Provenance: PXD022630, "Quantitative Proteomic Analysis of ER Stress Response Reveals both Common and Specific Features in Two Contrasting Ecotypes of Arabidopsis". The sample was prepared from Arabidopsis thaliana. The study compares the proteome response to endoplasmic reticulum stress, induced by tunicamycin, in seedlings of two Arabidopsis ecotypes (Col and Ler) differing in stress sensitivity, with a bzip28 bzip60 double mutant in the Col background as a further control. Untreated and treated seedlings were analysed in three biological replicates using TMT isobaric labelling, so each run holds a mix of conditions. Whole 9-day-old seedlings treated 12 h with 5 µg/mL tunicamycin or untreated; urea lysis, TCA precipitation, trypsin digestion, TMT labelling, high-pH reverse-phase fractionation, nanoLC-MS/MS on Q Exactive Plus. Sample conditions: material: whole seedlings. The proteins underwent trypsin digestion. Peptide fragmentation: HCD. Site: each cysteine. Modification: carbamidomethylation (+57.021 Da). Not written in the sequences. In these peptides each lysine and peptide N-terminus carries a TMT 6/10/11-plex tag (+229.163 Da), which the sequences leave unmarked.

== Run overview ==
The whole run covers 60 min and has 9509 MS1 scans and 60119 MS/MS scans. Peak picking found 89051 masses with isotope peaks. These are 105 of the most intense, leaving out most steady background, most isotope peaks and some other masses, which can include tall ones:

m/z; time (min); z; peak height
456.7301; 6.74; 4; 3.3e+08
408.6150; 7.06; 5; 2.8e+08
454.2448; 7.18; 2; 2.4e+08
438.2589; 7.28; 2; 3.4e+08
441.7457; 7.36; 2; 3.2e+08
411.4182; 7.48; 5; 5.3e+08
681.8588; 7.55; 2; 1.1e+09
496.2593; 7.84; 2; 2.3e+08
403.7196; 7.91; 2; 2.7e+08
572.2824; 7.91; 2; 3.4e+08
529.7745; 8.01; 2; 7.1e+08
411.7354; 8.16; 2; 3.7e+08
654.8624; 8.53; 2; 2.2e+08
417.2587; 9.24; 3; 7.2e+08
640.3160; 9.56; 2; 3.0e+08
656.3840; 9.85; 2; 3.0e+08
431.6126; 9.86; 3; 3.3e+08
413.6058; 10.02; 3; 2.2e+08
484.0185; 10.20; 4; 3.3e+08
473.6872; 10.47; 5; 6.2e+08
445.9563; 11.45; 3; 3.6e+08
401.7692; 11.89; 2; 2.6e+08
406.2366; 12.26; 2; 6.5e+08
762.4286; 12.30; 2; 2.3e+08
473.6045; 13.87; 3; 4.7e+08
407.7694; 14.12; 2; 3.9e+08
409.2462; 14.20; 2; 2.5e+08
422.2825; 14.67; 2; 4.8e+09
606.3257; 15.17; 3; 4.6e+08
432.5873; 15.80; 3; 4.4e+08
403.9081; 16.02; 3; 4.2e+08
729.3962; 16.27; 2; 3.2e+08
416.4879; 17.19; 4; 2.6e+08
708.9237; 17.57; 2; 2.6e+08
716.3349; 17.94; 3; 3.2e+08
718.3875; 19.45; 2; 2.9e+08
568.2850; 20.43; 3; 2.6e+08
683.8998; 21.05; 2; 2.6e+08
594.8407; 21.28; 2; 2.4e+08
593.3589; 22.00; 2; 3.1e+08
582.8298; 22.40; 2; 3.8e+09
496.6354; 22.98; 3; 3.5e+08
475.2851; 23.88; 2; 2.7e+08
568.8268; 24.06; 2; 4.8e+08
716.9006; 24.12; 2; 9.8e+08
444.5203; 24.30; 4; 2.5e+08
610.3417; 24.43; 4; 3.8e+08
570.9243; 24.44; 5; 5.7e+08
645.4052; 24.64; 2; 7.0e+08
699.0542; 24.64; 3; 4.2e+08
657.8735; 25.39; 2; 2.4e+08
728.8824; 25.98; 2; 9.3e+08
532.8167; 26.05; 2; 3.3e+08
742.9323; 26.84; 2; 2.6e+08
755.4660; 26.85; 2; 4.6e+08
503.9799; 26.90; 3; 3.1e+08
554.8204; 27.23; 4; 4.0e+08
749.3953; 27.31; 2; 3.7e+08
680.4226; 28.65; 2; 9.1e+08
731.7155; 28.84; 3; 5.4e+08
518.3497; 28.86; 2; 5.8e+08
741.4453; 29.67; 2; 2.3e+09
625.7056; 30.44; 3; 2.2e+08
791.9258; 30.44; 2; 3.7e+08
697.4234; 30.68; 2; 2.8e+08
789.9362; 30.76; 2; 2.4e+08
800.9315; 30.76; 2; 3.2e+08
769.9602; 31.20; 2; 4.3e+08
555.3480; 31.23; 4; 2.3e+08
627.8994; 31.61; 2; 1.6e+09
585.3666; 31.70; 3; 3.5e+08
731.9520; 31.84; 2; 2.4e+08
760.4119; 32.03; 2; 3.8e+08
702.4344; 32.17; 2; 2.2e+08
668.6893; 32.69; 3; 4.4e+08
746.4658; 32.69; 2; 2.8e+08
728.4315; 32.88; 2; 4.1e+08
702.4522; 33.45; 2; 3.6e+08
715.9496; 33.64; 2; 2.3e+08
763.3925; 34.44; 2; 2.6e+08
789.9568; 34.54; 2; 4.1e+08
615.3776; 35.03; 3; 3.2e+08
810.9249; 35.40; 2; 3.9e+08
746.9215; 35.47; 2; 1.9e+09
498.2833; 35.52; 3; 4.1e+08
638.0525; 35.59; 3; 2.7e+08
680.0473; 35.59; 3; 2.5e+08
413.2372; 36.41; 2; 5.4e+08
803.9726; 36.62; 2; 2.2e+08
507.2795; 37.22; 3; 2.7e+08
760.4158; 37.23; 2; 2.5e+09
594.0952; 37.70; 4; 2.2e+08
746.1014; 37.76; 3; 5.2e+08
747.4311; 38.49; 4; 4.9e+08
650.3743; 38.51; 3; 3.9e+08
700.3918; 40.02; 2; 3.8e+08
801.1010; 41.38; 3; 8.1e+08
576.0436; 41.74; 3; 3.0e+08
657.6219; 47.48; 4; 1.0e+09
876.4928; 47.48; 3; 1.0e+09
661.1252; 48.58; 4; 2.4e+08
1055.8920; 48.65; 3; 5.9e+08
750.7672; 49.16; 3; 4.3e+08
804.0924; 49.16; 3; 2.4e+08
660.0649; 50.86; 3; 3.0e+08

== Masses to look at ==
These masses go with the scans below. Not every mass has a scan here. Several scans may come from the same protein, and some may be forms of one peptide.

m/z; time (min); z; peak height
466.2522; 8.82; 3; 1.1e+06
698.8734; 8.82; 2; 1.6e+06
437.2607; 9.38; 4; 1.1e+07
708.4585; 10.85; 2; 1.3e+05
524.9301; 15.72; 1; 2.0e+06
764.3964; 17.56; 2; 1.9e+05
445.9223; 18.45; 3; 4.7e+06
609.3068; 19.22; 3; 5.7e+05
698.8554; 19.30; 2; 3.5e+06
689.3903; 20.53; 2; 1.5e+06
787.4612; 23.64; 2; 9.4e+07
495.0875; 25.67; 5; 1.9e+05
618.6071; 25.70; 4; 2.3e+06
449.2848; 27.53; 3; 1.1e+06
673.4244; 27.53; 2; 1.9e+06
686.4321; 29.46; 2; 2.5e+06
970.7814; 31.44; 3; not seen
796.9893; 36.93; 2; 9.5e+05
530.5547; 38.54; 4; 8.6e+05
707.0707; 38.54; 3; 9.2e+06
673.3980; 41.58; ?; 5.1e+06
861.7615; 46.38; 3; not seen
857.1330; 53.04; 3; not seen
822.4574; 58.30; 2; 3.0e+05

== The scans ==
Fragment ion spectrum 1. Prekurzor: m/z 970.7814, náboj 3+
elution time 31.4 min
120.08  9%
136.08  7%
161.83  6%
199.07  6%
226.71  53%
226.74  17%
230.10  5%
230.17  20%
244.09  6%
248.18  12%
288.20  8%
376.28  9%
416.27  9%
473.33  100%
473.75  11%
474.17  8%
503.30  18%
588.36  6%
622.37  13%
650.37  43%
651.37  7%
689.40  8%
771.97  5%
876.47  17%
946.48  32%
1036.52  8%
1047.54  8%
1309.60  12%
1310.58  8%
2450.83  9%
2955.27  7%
Matched peaks: 376.28: y1 +K, 473.33: y2 +P, 588.36: y3 +D, 689.40: y4 +T, 946.48: y6 +PC, 473.75: y6²⁺, 1047.54: y7 +T, 416.27: b2 +SV, 503.30: b3 +S, 650.37: b4 +F, 876.47: b6 +PE, 1036.52: b7 +C, 1309.60: b10 +GSE, 622.37: a4, 244.09: QD internal, 474.17: PCTD internal, 120.08: F immonium, 136.08: Y immonium, 230.17: cleaved tag, 651.37: b4 iso1
Putative peptide: SVSFPECGSEFQDYTPCTDPK selected as M+1
Match probability: 99%
Also possible: nothing close
Protein: Probable methyltransferase PMT20 (At1g31850, Q9C6S7)

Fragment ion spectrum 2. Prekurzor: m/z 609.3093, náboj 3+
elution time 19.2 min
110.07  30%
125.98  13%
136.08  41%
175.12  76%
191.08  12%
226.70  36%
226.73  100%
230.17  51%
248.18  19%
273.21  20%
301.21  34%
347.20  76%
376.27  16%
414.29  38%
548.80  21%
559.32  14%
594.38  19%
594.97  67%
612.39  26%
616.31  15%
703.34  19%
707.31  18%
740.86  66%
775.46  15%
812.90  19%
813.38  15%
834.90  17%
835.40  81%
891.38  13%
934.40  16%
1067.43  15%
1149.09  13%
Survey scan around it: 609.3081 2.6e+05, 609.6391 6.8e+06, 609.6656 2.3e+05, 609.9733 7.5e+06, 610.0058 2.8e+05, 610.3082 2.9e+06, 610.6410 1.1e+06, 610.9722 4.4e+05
Matched peaks: no assignments
Putative peptide: not identified

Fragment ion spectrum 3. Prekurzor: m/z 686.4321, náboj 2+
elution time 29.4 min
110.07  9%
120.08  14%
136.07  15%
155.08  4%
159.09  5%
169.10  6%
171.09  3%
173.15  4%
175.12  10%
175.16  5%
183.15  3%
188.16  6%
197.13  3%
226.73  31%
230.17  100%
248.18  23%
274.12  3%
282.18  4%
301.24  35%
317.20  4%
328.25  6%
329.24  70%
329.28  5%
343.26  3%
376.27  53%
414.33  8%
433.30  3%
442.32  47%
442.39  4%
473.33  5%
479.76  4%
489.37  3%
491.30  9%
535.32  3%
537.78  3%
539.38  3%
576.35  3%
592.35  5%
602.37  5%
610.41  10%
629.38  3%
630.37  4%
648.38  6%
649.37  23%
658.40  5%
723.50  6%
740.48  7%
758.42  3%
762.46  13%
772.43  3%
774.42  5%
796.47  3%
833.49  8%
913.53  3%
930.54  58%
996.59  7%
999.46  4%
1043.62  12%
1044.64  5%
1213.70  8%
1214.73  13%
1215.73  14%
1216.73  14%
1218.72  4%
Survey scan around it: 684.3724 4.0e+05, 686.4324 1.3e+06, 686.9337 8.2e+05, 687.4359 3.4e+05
Matched peaks: 376.27: y1 +K, 491.30: y2 +D, 592.35: y3 +T, 649.37: y4 +G, 762.46: y5 +L, 833.49: y6 +A, 930.54: y7 +P, 1043.62: y8 +L, 329.24: b1 +V, 442.32: b2 +L, 539.38: b3 +P, 610.41: b4 +A, 723.50: b5 +L, 996.59: b8 +GTD, 913.53: y7-NH3, 301.24: a1, 414.33: a2, 169.10: PA internal, 282.18: LPA internal, 230.17: cleaved tag
Putative peptide: VLPALGTDK
Match probability: 99%
Also possible: nothing close
Protein: Probable methyltransferase PMT20 (At1g31850, Q9C6S7)

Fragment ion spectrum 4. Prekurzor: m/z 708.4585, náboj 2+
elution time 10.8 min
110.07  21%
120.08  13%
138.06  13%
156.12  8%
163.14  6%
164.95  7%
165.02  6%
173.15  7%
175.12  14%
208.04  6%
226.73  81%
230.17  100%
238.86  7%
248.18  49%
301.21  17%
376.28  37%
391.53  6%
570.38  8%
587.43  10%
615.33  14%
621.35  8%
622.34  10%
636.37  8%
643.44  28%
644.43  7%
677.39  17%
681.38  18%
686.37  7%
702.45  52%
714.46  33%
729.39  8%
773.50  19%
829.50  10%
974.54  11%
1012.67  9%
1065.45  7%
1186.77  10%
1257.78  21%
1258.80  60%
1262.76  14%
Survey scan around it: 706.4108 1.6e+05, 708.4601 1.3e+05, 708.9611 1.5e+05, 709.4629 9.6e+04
Matched peaks: 376.28: y1 +K, 643.44: y4 +PGL, 714.46: y5 +A, 829.50: y6 +D, 587.43: b1 +K, 702.45: b2 +D, 773.50: b3 +A, 230.17: cleaved tag
Putative peptide: KDAPGLK
Match probability: 99%
Also possible: nothing close
Protein: Acyl-coenzyme A oxidase 4, peroxisomal (ACX4, Q96329)

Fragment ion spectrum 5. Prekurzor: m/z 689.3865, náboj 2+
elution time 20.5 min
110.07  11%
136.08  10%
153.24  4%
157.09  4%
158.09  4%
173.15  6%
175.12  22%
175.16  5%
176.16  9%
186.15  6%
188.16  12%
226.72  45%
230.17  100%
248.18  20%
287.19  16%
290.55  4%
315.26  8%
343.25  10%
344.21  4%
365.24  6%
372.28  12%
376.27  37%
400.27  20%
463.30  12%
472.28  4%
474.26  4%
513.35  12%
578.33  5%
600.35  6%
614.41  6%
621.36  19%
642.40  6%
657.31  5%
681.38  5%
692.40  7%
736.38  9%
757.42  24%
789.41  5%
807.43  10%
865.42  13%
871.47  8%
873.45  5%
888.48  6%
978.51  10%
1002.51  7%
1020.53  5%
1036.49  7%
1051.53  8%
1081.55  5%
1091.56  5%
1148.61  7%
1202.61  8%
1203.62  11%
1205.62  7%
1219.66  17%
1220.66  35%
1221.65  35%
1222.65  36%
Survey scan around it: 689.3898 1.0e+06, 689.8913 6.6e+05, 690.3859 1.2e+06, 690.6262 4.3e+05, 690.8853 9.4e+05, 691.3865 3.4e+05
Matched peaks: 376.27: y1 +K, 621.36: y3 +NM, 736.38: y4 +D, 865.42: y5 +E, 978.51: y6 +I, 287.19: b1 +G, 400.27: b2 +L, 513.35: b3 +I, 642.40: b4 +E, 757.42: b5 +D, 871.47: b6 +N, 1002.51: b7 +M, 372.28: a2, 614.41: a4, 230.17: cleaved tag
Putative peptide: GLIEDNMK
Match probability: 90%
Also possible: nothing close
Protein: Branched-chain-amino-acid aminotransferase 3, chloroplastic (BCAT3, Q9M401)

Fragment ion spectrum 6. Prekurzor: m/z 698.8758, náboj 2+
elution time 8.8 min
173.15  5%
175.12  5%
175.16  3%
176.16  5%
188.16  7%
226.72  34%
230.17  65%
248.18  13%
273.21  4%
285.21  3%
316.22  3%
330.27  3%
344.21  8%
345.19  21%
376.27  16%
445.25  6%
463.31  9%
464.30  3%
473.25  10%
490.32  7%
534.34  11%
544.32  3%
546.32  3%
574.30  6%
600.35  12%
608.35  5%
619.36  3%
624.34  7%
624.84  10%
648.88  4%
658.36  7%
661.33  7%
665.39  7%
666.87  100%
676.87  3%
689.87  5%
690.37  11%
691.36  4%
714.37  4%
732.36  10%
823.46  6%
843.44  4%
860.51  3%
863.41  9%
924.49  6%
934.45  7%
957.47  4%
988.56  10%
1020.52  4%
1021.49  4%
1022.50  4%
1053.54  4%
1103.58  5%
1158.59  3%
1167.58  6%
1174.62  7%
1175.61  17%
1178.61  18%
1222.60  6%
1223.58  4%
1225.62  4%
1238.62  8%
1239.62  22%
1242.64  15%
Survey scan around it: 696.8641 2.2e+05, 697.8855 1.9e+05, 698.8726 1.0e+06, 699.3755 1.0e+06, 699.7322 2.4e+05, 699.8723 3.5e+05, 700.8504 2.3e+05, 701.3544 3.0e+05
Matched peaks: 376.27: y1 +K, 463.31: y2 +S, 534.34: y3 +A, 665.39: y4 +M, 823.46: y6 +SA, 924.49: y7 +T, 1053.54: y8 +E, 344.21: b1 +N, 473.25: b2 +E, 574.30: b3 +T, 661.33: b4 +S, 863.41: b6 +AM, 934.45: b7 +A, 1021.49: b8 +S, 316.22: a1, 445.25: a2, 689.87: precursor-H2O²⁺, 690.37: precursor-NH3²⁺, 230.17: cleaved tag, 464.30: y2 iso1, 1022.50: b8 iso1
Putative peptide: NETSAMASK
Match probability: 99%
Also possible: nothing close
Protein: hypothetical protein (AT9943_LOCUS14718, A0A7G2EZS6)

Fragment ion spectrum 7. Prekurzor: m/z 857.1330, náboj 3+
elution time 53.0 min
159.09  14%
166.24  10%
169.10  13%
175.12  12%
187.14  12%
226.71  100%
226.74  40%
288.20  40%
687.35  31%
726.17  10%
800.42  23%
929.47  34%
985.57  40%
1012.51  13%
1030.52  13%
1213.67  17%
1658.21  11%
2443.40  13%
Matched peaks: 175.12: y1 +R, 288.20: y2 +L, 985.57: y9, 1213.67: y11 +DL, 687.35: b5, 800.42: b6 +L, 929.47: b7 +E, 1030.52: b8 +T, 1012.51: b8-H2O, 169.10: PA internal
Putative peptide: EVDGGLETLNVDLPAVITTDLR
Match probability: 90%
Also possible: nothing close
Protein: Electron transfer flavoprotein subunit beta, mitochondrial (ETFB, Q9LSW8)

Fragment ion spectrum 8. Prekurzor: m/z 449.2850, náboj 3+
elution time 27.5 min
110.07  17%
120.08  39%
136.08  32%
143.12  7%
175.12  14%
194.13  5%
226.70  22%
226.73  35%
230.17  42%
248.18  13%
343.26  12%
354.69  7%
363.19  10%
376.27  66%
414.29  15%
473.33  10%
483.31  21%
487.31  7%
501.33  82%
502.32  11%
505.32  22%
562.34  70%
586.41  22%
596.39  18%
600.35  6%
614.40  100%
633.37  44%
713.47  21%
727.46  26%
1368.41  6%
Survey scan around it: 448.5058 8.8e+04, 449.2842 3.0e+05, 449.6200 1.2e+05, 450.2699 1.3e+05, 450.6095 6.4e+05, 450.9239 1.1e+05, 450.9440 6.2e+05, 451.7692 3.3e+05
Matched peaks: 376.27: y1 +K, 505.32: y2 +E, 562.34: y3 +G, 633.37: y4 +A, 343.26: b1 +L, 414.29: b2 +A, 501.33: b3 +S, 614.40: b4 +I, 713.47: b5 +V, 487.31: y2-H2O, 483.31: b3-H2O, 596.39: b4-H2O, 473.33: a3, 586.41: a4, 230.17: cleaved tag, 502.32: b3 iso1
Putative peptide: LASIVAGEK
Match probability: 99%
Also possible: nothing close
Protein: hypothetical protein (AT9943_LOCUS14718, A0A7G2EZS6)

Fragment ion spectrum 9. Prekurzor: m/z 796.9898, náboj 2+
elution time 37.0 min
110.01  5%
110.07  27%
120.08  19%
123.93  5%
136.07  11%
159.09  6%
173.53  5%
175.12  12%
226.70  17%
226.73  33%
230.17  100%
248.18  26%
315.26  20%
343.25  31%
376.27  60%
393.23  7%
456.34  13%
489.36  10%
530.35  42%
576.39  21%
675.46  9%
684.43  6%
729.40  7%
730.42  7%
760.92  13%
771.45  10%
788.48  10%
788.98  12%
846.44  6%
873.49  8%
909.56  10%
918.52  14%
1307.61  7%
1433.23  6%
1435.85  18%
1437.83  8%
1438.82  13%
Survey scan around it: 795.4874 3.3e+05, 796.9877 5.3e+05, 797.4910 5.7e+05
Matched peaks: 376.27: y1 +K, 489.36: y2 +I, 576.39: y3 +S, 675.46: y4 +V, 909.56: y6 +SF, 343.25: b1 +L, 456.34: b2 +L, 684.43: b4 +NN, 771.45: b5 +S, 918.52: b6 +F, 315.26: a1, 788.48: precursor-NH3²⁺, 120.08: F immonium, 230.17: cleaved tag, 788.98: precursor-NH3²⁺ iso1
Putative peptide: LLNNSFVSIK
Match probability: 99%
Also possible: nothing close
Protein: hypothetical protein (AT9943_LOCUS14718, A0A7G2EZS6)

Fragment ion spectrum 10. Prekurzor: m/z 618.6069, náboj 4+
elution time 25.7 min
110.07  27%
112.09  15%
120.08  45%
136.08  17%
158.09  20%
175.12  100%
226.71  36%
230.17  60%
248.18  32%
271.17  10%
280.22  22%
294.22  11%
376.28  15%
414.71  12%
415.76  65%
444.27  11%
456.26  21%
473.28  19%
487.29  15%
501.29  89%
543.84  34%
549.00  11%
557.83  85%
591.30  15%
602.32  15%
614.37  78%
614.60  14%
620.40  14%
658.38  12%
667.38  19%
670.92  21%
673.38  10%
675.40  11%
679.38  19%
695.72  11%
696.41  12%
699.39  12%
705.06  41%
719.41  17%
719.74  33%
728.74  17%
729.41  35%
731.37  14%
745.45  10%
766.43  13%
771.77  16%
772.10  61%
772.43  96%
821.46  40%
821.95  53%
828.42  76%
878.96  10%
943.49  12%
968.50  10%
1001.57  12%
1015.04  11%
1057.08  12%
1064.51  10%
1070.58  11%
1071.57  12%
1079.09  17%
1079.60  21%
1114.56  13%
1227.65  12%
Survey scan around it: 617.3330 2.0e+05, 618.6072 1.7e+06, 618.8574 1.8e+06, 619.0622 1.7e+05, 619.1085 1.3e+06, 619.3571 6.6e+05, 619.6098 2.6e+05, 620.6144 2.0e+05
Matched peaks: 175.12: y1 +R, 473.28: y4 +NAI, 602.32: y5 +E, 731.37: y6 +E, 828.42: y7 +P, 414.71: y7²⁺, 679.38: y11²⁺, 821.46: y14²⁺ +GNI, 878.96: y15²⁺ +D, 294.22: b1²⁺ +K, 415.76: b3²⁺ +QD, 444.27: b4²⁺ +G, 1001.57: b5 +N, 501.29: b5²⁺, 557.83: b6²⁺ +I, 614.37: b7²⁺ +L, 670.92: b8²⁺ +L, 1057.08: b14²⁺, 705.06: b14³⁺, 728.74: b15³⁺ +A, 766.43: b16³⁺ +I, 158.09: y1-NH3, 271.17: y2-NH3, 456.26: y4-NH3, 1114.56: y9-NH3, 1227.65: y10-NH3, 112.09: R-NH3 immonium, 120.08: F immonium, 230.17: cleaved tag, 821.95: y14²⁺ iso1
Putative peptide: KQDGNILLFRPEENAIR
Match probability: 99%
Also possible: nothing close
Protein: Branched-chain-amino-acid aminotransferase 5, chloroplastic (BCAT5, Q9FYA6)

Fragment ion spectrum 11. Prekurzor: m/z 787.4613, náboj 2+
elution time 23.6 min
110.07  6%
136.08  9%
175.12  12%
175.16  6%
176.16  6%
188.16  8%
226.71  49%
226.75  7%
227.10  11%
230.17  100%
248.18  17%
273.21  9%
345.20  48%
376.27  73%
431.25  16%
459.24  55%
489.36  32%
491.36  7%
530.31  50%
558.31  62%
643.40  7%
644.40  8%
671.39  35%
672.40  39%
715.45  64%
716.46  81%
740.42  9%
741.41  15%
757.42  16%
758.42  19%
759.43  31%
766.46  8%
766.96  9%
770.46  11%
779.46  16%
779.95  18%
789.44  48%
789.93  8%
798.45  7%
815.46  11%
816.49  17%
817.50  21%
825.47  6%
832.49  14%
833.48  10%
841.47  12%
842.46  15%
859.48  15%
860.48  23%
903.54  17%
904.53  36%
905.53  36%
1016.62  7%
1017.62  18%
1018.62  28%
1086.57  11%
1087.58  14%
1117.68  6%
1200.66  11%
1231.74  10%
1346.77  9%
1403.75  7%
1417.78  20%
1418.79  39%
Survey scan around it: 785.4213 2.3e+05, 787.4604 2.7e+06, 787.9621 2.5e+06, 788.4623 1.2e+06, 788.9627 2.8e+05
Matched peaks: 376.27: y1 +K, 489.36: y2 +I, 715.45: y4 +PE, 903.54: y6 +ST, 1016.62: y7 +I, 345.20: b1 +D, 459.24: b2 +N, 558.31: b3 +V, 671.39: b4 +I, 758.42: b5 +S, 859.48: b6 +T, 740.42: b5-H2O, 841.47: b6-H2O, 431.25: a2, 530.31: a3, 643.40: a4, 230.17: cleaved tag
Putative peptide: DNVISTPEIK
Match probability: 99%
Also possible: nothing close
Protein: Branched-chain-amino-acid aminotransferase 5, chloroplastic (BCAT5, Q9FYA6) (or a close relative)

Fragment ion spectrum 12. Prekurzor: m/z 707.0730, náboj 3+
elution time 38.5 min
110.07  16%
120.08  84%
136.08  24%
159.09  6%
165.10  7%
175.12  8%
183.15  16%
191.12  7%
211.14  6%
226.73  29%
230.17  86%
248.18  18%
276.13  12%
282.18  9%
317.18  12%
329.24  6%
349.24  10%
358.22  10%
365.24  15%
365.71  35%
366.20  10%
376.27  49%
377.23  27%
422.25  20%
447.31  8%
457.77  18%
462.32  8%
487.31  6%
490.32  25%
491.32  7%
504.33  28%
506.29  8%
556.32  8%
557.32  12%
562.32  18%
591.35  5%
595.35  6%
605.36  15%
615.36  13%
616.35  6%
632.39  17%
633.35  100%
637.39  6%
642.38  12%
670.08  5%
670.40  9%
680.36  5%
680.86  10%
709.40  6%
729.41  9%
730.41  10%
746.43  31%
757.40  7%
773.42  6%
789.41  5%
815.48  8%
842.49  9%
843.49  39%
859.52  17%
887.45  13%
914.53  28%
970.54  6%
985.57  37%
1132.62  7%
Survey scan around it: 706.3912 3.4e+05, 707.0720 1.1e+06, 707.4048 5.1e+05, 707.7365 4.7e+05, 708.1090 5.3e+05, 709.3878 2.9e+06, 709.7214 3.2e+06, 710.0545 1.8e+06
Matched peaks: 376.27: y1 +K, 504.33: y2 +Q, 632.39: y3 +Q, 746.43: y4 +N, 859.52: y5 +L, 358.22: b1 +Q, 562.32: b3 +FG, 633.35: b4 +A, 730.41: b5 +P, 843.49: b6 +L, 914.53: b7 +A, 985.57: b8 +A, 1132.62: b9 +F, 729.41: y4-NH3, 842.49: y5-NH3, 970.54: y6-NH3, 605.36: a4, 183.15: PL-CO internal, 211.14: PL internal, 276.13: FQ internal, 282.18: APL internal, 120.08: F immonium, 230.17: cleaved tag
Putative peptide: QFGAPLAAFQLNQQK
Match probability: 99%
Also possible: nothing close
Protein: Acyl-coenzyme A oxidase 4, peroxisomal (ACX4, Q96329)

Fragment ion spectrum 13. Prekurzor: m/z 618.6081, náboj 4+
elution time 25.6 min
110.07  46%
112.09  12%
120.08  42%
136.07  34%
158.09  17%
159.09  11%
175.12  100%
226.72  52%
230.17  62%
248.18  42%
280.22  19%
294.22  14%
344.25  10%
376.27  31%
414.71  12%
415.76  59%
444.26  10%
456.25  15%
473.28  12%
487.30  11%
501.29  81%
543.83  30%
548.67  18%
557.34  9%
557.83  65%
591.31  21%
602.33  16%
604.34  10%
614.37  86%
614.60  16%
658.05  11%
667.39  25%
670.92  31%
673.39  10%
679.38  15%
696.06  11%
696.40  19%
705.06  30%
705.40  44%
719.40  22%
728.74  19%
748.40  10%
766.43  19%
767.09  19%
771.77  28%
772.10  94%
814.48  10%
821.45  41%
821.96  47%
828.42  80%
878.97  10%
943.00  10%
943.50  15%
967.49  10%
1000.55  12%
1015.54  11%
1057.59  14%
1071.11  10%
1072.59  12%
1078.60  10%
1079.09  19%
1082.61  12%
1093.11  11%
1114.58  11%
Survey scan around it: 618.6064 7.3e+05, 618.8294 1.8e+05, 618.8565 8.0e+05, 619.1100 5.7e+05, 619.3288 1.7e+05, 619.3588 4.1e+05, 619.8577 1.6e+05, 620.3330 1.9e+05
Same precursor as scan 10 and at about the same time. The peaks in common include that scan's y1, y4, y5, y7, y7²⁺, y11²⁺, y14²⁺ and y15²⁺.
Matched peaks: 175.12: y1 +R, 473.28: y4 +NAI, 602.33: y5 +E, 828.42: y7 +PE, 414.71: y7²⁺, 679.38: y11²⁺, 821.45: y14²⁺ +GNI, 878.97: y15²⁺ +D, 943.00: y16²⁺ +Q, 294.22: b1²⁺ +K, 415.76: b3²⁺ +QD, 444.26: b4²⁺ +G, 501.29: b5²⁺ +N, 557.83: b6²⁺ +I, 614.37: b7²⁺ +L, 670.92: b8²⁺ +L, 548.67: b10³⁺ +FR, 705.06: b14³⁺, 728.74: b15³⁺ +A, 766.43: b16³⁺ +I, 158.09: y1-NH3, 967.49: y8-NH3, 112.09: R-NH3 immonium, 120.08: F immonium, 230.17: cleaved tag, 705.40: b14³⁺ iso1, 821.96: y14²⁺ iso1, 943.50: y16²⁺ iso1
Putative peptide: KQDGNILLFRPEENAIR
Match probability: 99%
Also possible: nothing close
Protein: Branched-chain-amino-acid aminotransferase 5, chloroplastic (BCAT5, Q9FYA6)

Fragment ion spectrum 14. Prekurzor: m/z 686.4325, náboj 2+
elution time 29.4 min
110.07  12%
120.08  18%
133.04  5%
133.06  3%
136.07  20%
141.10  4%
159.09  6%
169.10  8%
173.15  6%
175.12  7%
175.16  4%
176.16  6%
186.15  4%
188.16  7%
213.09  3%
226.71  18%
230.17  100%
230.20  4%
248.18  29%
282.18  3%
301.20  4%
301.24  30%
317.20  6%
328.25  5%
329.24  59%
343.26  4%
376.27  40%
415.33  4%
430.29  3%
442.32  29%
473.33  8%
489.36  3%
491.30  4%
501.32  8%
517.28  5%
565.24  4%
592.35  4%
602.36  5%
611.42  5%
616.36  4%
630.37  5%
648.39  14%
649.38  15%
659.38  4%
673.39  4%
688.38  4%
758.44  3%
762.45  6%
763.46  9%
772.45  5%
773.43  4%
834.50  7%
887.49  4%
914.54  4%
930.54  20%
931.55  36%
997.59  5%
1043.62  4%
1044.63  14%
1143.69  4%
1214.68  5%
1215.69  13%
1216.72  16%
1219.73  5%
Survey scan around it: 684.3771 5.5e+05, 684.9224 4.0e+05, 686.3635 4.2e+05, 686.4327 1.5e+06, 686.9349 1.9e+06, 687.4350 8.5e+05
Same precursor as scan 3 and at about the same time. Recurring here: that scan's b2, y1, y2, y3, y4, y5, y7 and y8.
Matched peaks: 376.27: y1 +K, 491.30: y2 +D, 592.35: y3 +T, 649.38: y4 +G, 762.45: y5 +L, 930.54: y7 +PA, 1043.62: y8 +L, 329.24: b1 +V, 442.32: b2 +L, 301.24: a1, 282.18: LPA internal, 230.17: cleaved tag
Putative peptide: VLPALGTDK
Match probability: 99%
Also possible: nothing close
Protein: Probable methyltransferase PMT20 (At1g31850, Q9C6S7)

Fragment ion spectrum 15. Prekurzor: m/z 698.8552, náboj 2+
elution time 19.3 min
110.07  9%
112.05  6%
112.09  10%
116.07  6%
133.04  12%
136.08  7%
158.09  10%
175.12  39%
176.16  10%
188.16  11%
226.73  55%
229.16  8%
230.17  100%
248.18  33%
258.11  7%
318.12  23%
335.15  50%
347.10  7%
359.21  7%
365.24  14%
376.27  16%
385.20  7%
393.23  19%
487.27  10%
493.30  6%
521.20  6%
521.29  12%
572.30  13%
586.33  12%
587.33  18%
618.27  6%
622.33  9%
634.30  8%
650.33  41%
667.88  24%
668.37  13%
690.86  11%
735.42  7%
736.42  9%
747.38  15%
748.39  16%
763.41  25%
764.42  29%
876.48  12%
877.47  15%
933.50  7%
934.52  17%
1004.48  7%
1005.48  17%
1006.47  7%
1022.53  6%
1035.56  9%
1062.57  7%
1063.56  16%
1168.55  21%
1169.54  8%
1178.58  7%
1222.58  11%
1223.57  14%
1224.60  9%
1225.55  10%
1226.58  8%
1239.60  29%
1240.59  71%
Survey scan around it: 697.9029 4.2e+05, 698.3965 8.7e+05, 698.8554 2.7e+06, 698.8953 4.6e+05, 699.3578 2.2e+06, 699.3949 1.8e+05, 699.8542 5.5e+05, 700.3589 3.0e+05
Matched peaks: 175.12: y1 +R, 335.15: y2 +C, 521.20: y4 +GE, 634.30: y5 +L, 747.38: y6 +I, 1004.48: y8 +QE, 393.23: b1 +Y, 521.29: b2 +Q, 650.33: b3 +E, 763.41: b4 +I, 876.48: b5 +L, 933.50: b6 +G, 1062.57: b7 +E, 1222.58: b8 +C, 158.09: y1-NH3, 318.12: y2-NH3, 365.24: a1, 493.30: a2, 622.33: a3, 735.42: a4, 347.10: GEC internal, 112.09: R-NH3 immonium, 133.04: C(cam) immonium, 136.08: Y immonium, 230.17: cleaved tag, 1223.57: b8 iso1
Putative peptide: YQEILGECR
Match probability: 99%
Also possible: nothing close
Protein: hypothetical protein (AT9943_LOCUS14718, A0A7G2EZS6)

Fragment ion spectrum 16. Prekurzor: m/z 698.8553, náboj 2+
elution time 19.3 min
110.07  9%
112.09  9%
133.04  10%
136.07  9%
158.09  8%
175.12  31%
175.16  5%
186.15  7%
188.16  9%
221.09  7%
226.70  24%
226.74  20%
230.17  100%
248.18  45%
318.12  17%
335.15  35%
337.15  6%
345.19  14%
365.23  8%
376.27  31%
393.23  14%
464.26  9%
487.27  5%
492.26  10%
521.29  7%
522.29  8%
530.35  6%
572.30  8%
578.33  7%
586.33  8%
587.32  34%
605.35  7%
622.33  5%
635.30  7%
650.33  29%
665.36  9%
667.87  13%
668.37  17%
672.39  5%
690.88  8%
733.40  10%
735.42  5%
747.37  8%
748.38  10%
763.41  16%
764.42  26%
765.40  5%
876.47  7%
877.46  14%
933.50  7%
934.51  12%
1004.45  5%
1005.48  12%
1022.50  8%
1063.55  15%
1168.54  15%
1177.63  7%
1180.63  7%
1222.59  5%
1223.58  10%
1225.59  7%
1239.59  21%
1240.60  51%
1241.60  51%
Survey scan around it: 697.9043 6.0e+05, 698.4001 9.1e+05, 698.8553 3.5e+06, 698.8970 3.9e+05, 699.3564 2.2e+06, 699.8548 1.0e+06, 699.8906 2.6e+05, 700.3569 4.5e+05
Same precursor as scan 15 and at about the same time. Recurring here: scan 15's b4, b5, b6, b8, y1, y2, y6 and y8.
Matched peaks: 175.12: y1 +R, 335.15: y2 +C, 747.37: y6, 1004.45: y8 +QE, 393.23: b1 +Y, 521.29: b2 +Q, 650.33: b3 +E, 763.41: b4 +I, 876.47: b5 +L, 933.50: b6 +G, 1222.59: b8 +EC, 158.09: y1-NH3, 318.12: y2-NH3, 365.23: a1, 622.33: a3, 735.42: a4, 112.09: R-NH3 immonium, 133.04: C(cam) immonium, 136.07: Y immonium, 230.17: cleaved tag
Putative peptide: YQEILGECR
Match probability: 99%
Also possible: nothing close
Protein: hypothetical protein (AT9943_LOCUS14718, A0A7G2EZS6)

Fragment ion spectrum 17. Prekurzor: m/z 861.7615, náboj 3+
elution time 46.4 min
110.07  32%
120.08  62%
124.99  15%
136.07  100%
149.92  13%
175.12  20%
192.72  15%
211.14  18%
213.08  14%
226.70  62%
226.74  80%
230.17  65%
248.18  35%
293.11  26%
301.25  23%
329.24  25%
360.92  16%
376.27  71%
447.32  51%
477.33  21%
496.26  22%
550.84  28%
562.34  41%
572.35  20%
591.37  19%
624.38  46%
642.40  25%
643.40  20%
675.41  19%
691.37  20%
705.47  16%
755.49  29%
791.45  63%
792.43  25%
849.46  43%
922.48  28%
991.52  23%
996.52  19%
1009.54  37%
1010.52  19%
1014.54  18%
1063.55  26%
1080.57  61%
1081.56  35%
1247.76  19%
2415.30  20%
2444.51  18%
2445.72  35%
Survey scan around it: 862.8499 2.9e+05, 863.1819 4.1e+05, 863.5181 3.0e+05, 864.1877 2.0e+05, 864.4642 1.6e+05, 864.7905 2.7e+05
Matched peaks: 376.27: y1 +K, 447.32: y2 +A, 562.34: y3 +D, 691.37: y4 +E, 792.43: y5 +T, 849.46: y6 +G, 996.52: y7 +F, 329.24: b1 +V, 791.45: b5, 922.48: b6 +M, 1009.54: b7 +S, 1080.57: b8 +A, 991.52: b7-H2O, 301.25: a1, 293.11: YE internal, 120.08: F immonium, 136.07: Y immonium, 230.17: cleaved tag, 1081.56: b8 iso1
Putative peptide: VLFSDMSAYEVDFGTEDAK selected as M+1
Match probability: 99%
Also possible: nothing close
Protein: 10 kDa chaperonin 1, chloroplastic (CPN10-1, Q9M1C2)

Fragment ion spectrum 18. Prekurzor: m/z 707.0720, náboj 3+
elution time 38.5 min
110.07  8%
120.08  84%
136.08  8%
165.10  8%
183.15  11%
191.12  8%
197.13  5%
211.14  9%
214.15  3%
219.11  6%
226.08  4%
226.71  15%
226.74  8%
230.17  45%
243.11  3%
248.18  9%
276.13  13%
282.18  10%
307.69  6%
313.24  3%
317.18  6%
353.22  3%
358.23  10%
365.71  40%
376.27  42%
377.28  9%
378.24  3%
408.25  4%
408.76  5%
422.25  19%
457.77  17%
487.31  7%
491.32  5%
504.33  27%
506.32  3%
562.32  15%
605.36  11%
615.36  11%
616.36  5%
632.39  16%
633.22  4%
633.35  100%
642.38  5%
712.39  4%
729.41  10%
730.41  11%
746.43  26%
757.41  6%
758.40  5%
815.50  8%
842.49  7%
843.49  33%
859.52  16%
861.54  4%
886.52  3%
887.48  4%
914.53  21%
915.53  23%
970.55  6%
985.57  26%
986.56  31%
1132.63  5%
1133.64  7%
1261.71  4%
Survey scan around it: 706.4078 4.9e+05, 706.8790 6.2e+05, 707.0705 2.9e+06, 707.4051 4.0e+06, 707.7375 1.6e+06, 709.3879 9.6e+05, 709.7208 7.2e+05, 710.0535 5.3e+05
Same precursor as scan 12 and at about the same time. The peaks in common include that scan's b7, b8, b9, y1, y2, y3, y4 and y5.
Matched peaks: 376.27: y1 +K, 504.33: y2 +Q, 632.39: y3 +Q, 746.43: y4 +N, 859.52: y5 +L, 358.23: b1 +Q, 562.32: b3 +FG, 633.35: b4 +A, 730.41: b5 +P, 843.49: b6 +L, 914.53: b7 +A, 985.57: b8 +A, 1132.63: b9 +F, 487.31: y2-NH3, 729.41: y4-NH3, 842.49: y5-NH3, 970.55: y6-NH3, 605.36: a4, 815.50: a6, 886.52: a7, 183.15: PL-CO internal, 191.12: AF-CO internal, 211.14: PL internal, 219.11: AF internal, 243.11: NQ internal, 276.13: FQ internal, 282.18: APL internal, 353.22: APLA internal, 120.08: F immonium, 230.17: cleaved tag, 377.28: y1 iso1, 915.53: b7 iso1, 986.56: b8 iso1
Putative peptide: QFGAPLAAFQLNQQK
Match probability: 99%
Also possible: nothing close
Protein: Acyl-coenzyme A oxidase 4, peroxisomal (ACX4, Q96329)

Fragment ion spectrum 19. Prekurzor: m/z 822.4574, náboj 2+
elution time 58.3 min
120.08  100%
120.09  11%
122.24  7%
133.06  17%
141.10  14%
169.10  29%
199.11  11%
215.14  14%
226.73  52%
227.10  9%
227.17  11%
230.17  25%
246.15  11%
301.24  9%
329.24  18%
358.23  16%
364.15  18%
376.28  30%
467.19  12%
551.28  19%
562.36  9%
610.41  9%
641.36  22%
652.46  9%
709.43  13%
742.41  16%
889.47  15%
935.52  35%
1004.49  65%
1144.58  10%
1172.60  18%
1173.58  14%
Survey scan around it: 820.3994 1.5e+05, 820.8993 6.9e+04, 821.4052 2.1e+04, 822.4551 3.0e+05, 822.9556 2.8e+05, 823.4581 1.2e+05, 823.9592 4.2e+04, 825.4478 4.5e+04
Matched peaks: no assignments
Putative peptide: unassigned

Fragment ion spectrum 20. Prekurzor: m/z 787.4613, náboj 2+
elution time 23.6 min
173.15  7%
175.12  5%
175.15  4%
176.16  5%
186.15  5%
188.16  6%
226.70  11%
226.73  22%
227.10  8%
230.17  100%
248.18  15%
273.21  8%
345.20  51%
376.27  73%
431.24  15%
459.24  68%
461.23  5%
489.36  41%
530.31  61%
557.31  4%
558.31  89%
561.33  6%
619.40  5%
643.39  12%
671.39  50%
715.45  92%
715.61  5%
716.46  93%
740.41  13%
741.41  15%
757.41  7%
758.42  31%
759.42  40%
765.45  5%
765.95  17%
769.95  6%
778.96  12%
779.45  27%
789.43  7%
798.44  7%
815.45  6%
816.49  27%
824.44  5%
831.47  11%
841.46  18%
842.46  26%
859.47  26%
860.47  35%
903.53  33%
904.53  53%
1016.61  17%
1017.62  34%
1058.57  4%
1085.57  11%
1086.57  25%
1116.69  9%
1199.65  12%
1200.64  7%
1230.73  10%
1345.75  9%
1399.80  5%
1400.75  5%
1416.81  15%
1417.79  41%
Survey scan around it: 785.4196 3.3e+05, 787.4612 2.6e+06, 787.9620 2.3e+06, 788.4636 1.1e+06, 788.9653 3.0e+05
The same precursor as scan 11 and at about the same time. Shared peaks include scan 11's b4, b5, b6, y1, y2, y4, y6 and y7.
Matched peaks: 376.27: y1 +K, 489.36: y2 +I, 715.45: y4 +PE, 816.49: y5 +T, 903.53: y6 +S, 1016.61: y7 +I, 345.20: b1 +D, 459.24: b2 +N, 558.31: b3 +V, 671.39: b4 +I, 758.42: b5 +S, 859.47: b6 +T, 1085.57: b8 +PE, 740.41: b5-H2O, 841.46: b6-H2O, 431.24: a2, 530.31: a3, 643.39: a4, 831.47: a6, 227.10: PE internal, 230.17: cleaved tag
Putative peptide: DNVISTPEIK
Match probability: 99%
Also possible: nothing close
Protein: Branched-chain-amino-acid aminotransferase 5, chloroplastic (BCAT5, Q9FYA6) (or a close relative)

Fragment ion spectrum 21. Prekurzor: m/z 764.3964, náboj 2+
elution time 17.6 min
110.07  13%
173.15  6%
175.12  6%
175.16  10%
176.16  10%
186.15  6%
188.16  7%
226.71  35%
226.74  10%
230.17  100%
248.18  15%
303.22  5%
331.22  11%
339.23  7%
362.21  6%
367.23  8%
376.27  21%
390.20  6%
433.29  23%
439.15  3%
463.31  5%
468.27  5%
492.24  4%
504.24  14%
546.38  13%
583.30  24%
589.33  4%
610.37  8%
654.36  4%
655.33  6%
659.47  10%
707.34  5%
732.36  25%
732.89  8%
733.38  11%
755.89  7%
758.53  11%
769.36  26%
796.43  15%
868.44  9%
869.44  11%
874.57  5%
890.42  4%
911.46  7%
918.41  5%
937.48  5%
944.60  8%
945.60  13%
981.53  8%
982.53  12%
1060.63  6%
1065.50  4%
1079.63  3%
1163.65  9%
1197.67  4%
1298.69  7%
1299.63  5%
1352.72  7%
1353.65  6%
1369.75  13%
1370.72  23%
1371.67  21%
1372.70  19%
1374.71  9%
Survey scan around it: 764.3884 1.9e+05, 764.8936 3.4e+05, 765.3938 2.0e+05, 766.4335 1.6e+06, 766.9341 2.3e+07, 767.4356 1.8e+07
Matched peaks: 376.27: y1 +K, 463.31: y2 +S, 610.37: y3 +F, 796.43: y5 +GE, 911.46: y6 +D, 390.20: b1 +C, 504.24: b2 +N, 732.36: b4 +ID, 918.41: b6 +GE, 1065.50: b7 +F, 362.21: a1, 589.33: a3, 890.42: a6, 755.89: precursor-NH3²⁺, 230.17: cleaved tag, 733.38: b4 iso1
Putative peptide: CNIDGEFSK
Match probability: 99%
Also possible: nothing close
Protein: Branched-chain-amino-acid aminotransferase 3, chloroplastic (BCAT3, Q9M401)

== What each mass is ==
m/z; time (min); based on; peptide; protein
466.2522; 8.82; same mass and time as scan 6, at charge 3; NETSAMASK; hypothetical protein (A0A7G2EZS6)
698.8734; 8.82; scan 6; NETSAMASK; hypothetical protein (A0A7G2EZS6)
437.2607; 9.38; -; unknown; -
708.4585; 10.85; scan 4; KDAPGLK; ACX4
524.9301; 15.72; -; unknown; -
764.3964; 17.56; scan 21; CNIDGEFSK; BCAT3
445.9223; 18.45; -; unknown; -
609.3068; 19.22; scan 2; unknown; -
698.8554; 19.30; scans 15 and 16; YQEILGECR; hypothetical protein (A0A7G2EZS6)
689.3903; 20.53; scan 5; GLIEDNMK; BCAT3
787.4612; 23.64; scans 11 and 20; DNVISTPEIK; BCAT5 (or a close relative)
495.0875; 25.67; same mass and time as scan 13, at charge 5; KQDGNILLFRPEENAIR; BCAT5
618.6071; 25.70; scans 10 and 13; KQDGNILLFRPEENAIR; BCAT5
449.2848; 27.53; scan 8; LASIVAGEK; hypothetical protein (A0A7G2EZS6)
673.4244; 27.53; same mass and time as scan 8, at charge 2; LASIVAGEK; hypothetical protein (A0A7G2EZS6)
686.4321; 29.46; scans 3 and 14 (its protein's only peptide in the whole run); VLPALGTDK; At1g31850 (rests on one peptide)
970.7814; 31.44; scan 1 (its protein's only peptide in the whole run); SVSFPECGSEFQDYTPCTDPK selected as M+1; At1g31850 (rests on one peptide)
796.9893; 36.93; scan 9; LLNNSFVSIK; hypothetical protein (A0A7G2EZS6)
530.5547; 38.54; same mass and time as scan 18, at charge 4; QFGAPLAAFQLNQQK; ACX4
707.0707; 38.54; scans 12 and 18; QFGAPLAAFQLNQQK; ACX4
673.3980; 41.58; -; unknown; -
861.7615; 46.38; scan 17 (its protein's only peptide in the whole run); VLFSDMSAYEVDFGTEDAK selected as M+1; CPN10-1 (rests on one peptide)
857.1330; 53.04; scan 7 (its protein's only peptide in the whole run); EVDGGLETLNVDLPAVITTDLR; ETFB (rests on one peptide)
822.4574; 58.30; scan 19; unknown; -

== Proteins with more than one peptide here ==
- Scans 1, 3 and 14: 2 peptides of Probable methyltransferase PMT20 (At1g31850, Q9C6S7). These scans cover residues 73-93 and 445-453 of its 603 residues.
- Scans 4, 12 and 18: 2 peptides of Acyl-coenzyme A oxidase 4, peroxisomal (ACX4, Q96329). These scans cover residues 234-240 and 315-329 of its 436 residues.
- Scans 5 and 21: 2 peptides of Branched-chain-amino-acid aminotransferase 3, chloroplastic (BCAT3, Q9M401). These scans cover residues 99-107 and 400-407 of its 413 residues.
- Scans 6, 8, 9, 15 and 16: 4 peptides of hypothetical protein (AT9943_LOCUS14718, A0A7G2EZS6). These scans cover residues 227-236, 556-564, 572-580 and 758-766 of its 898 residues.
- Scans 10, 11, 13 and 20: 2 peptides of Branched-chain-amino-acid aminotransferase 5, chloroplastic (BCAT5, Q9FYA6). These scans cover residues 143-159 and 308-317 of its 415 residues. 1 of the peptides could also come from a close relative.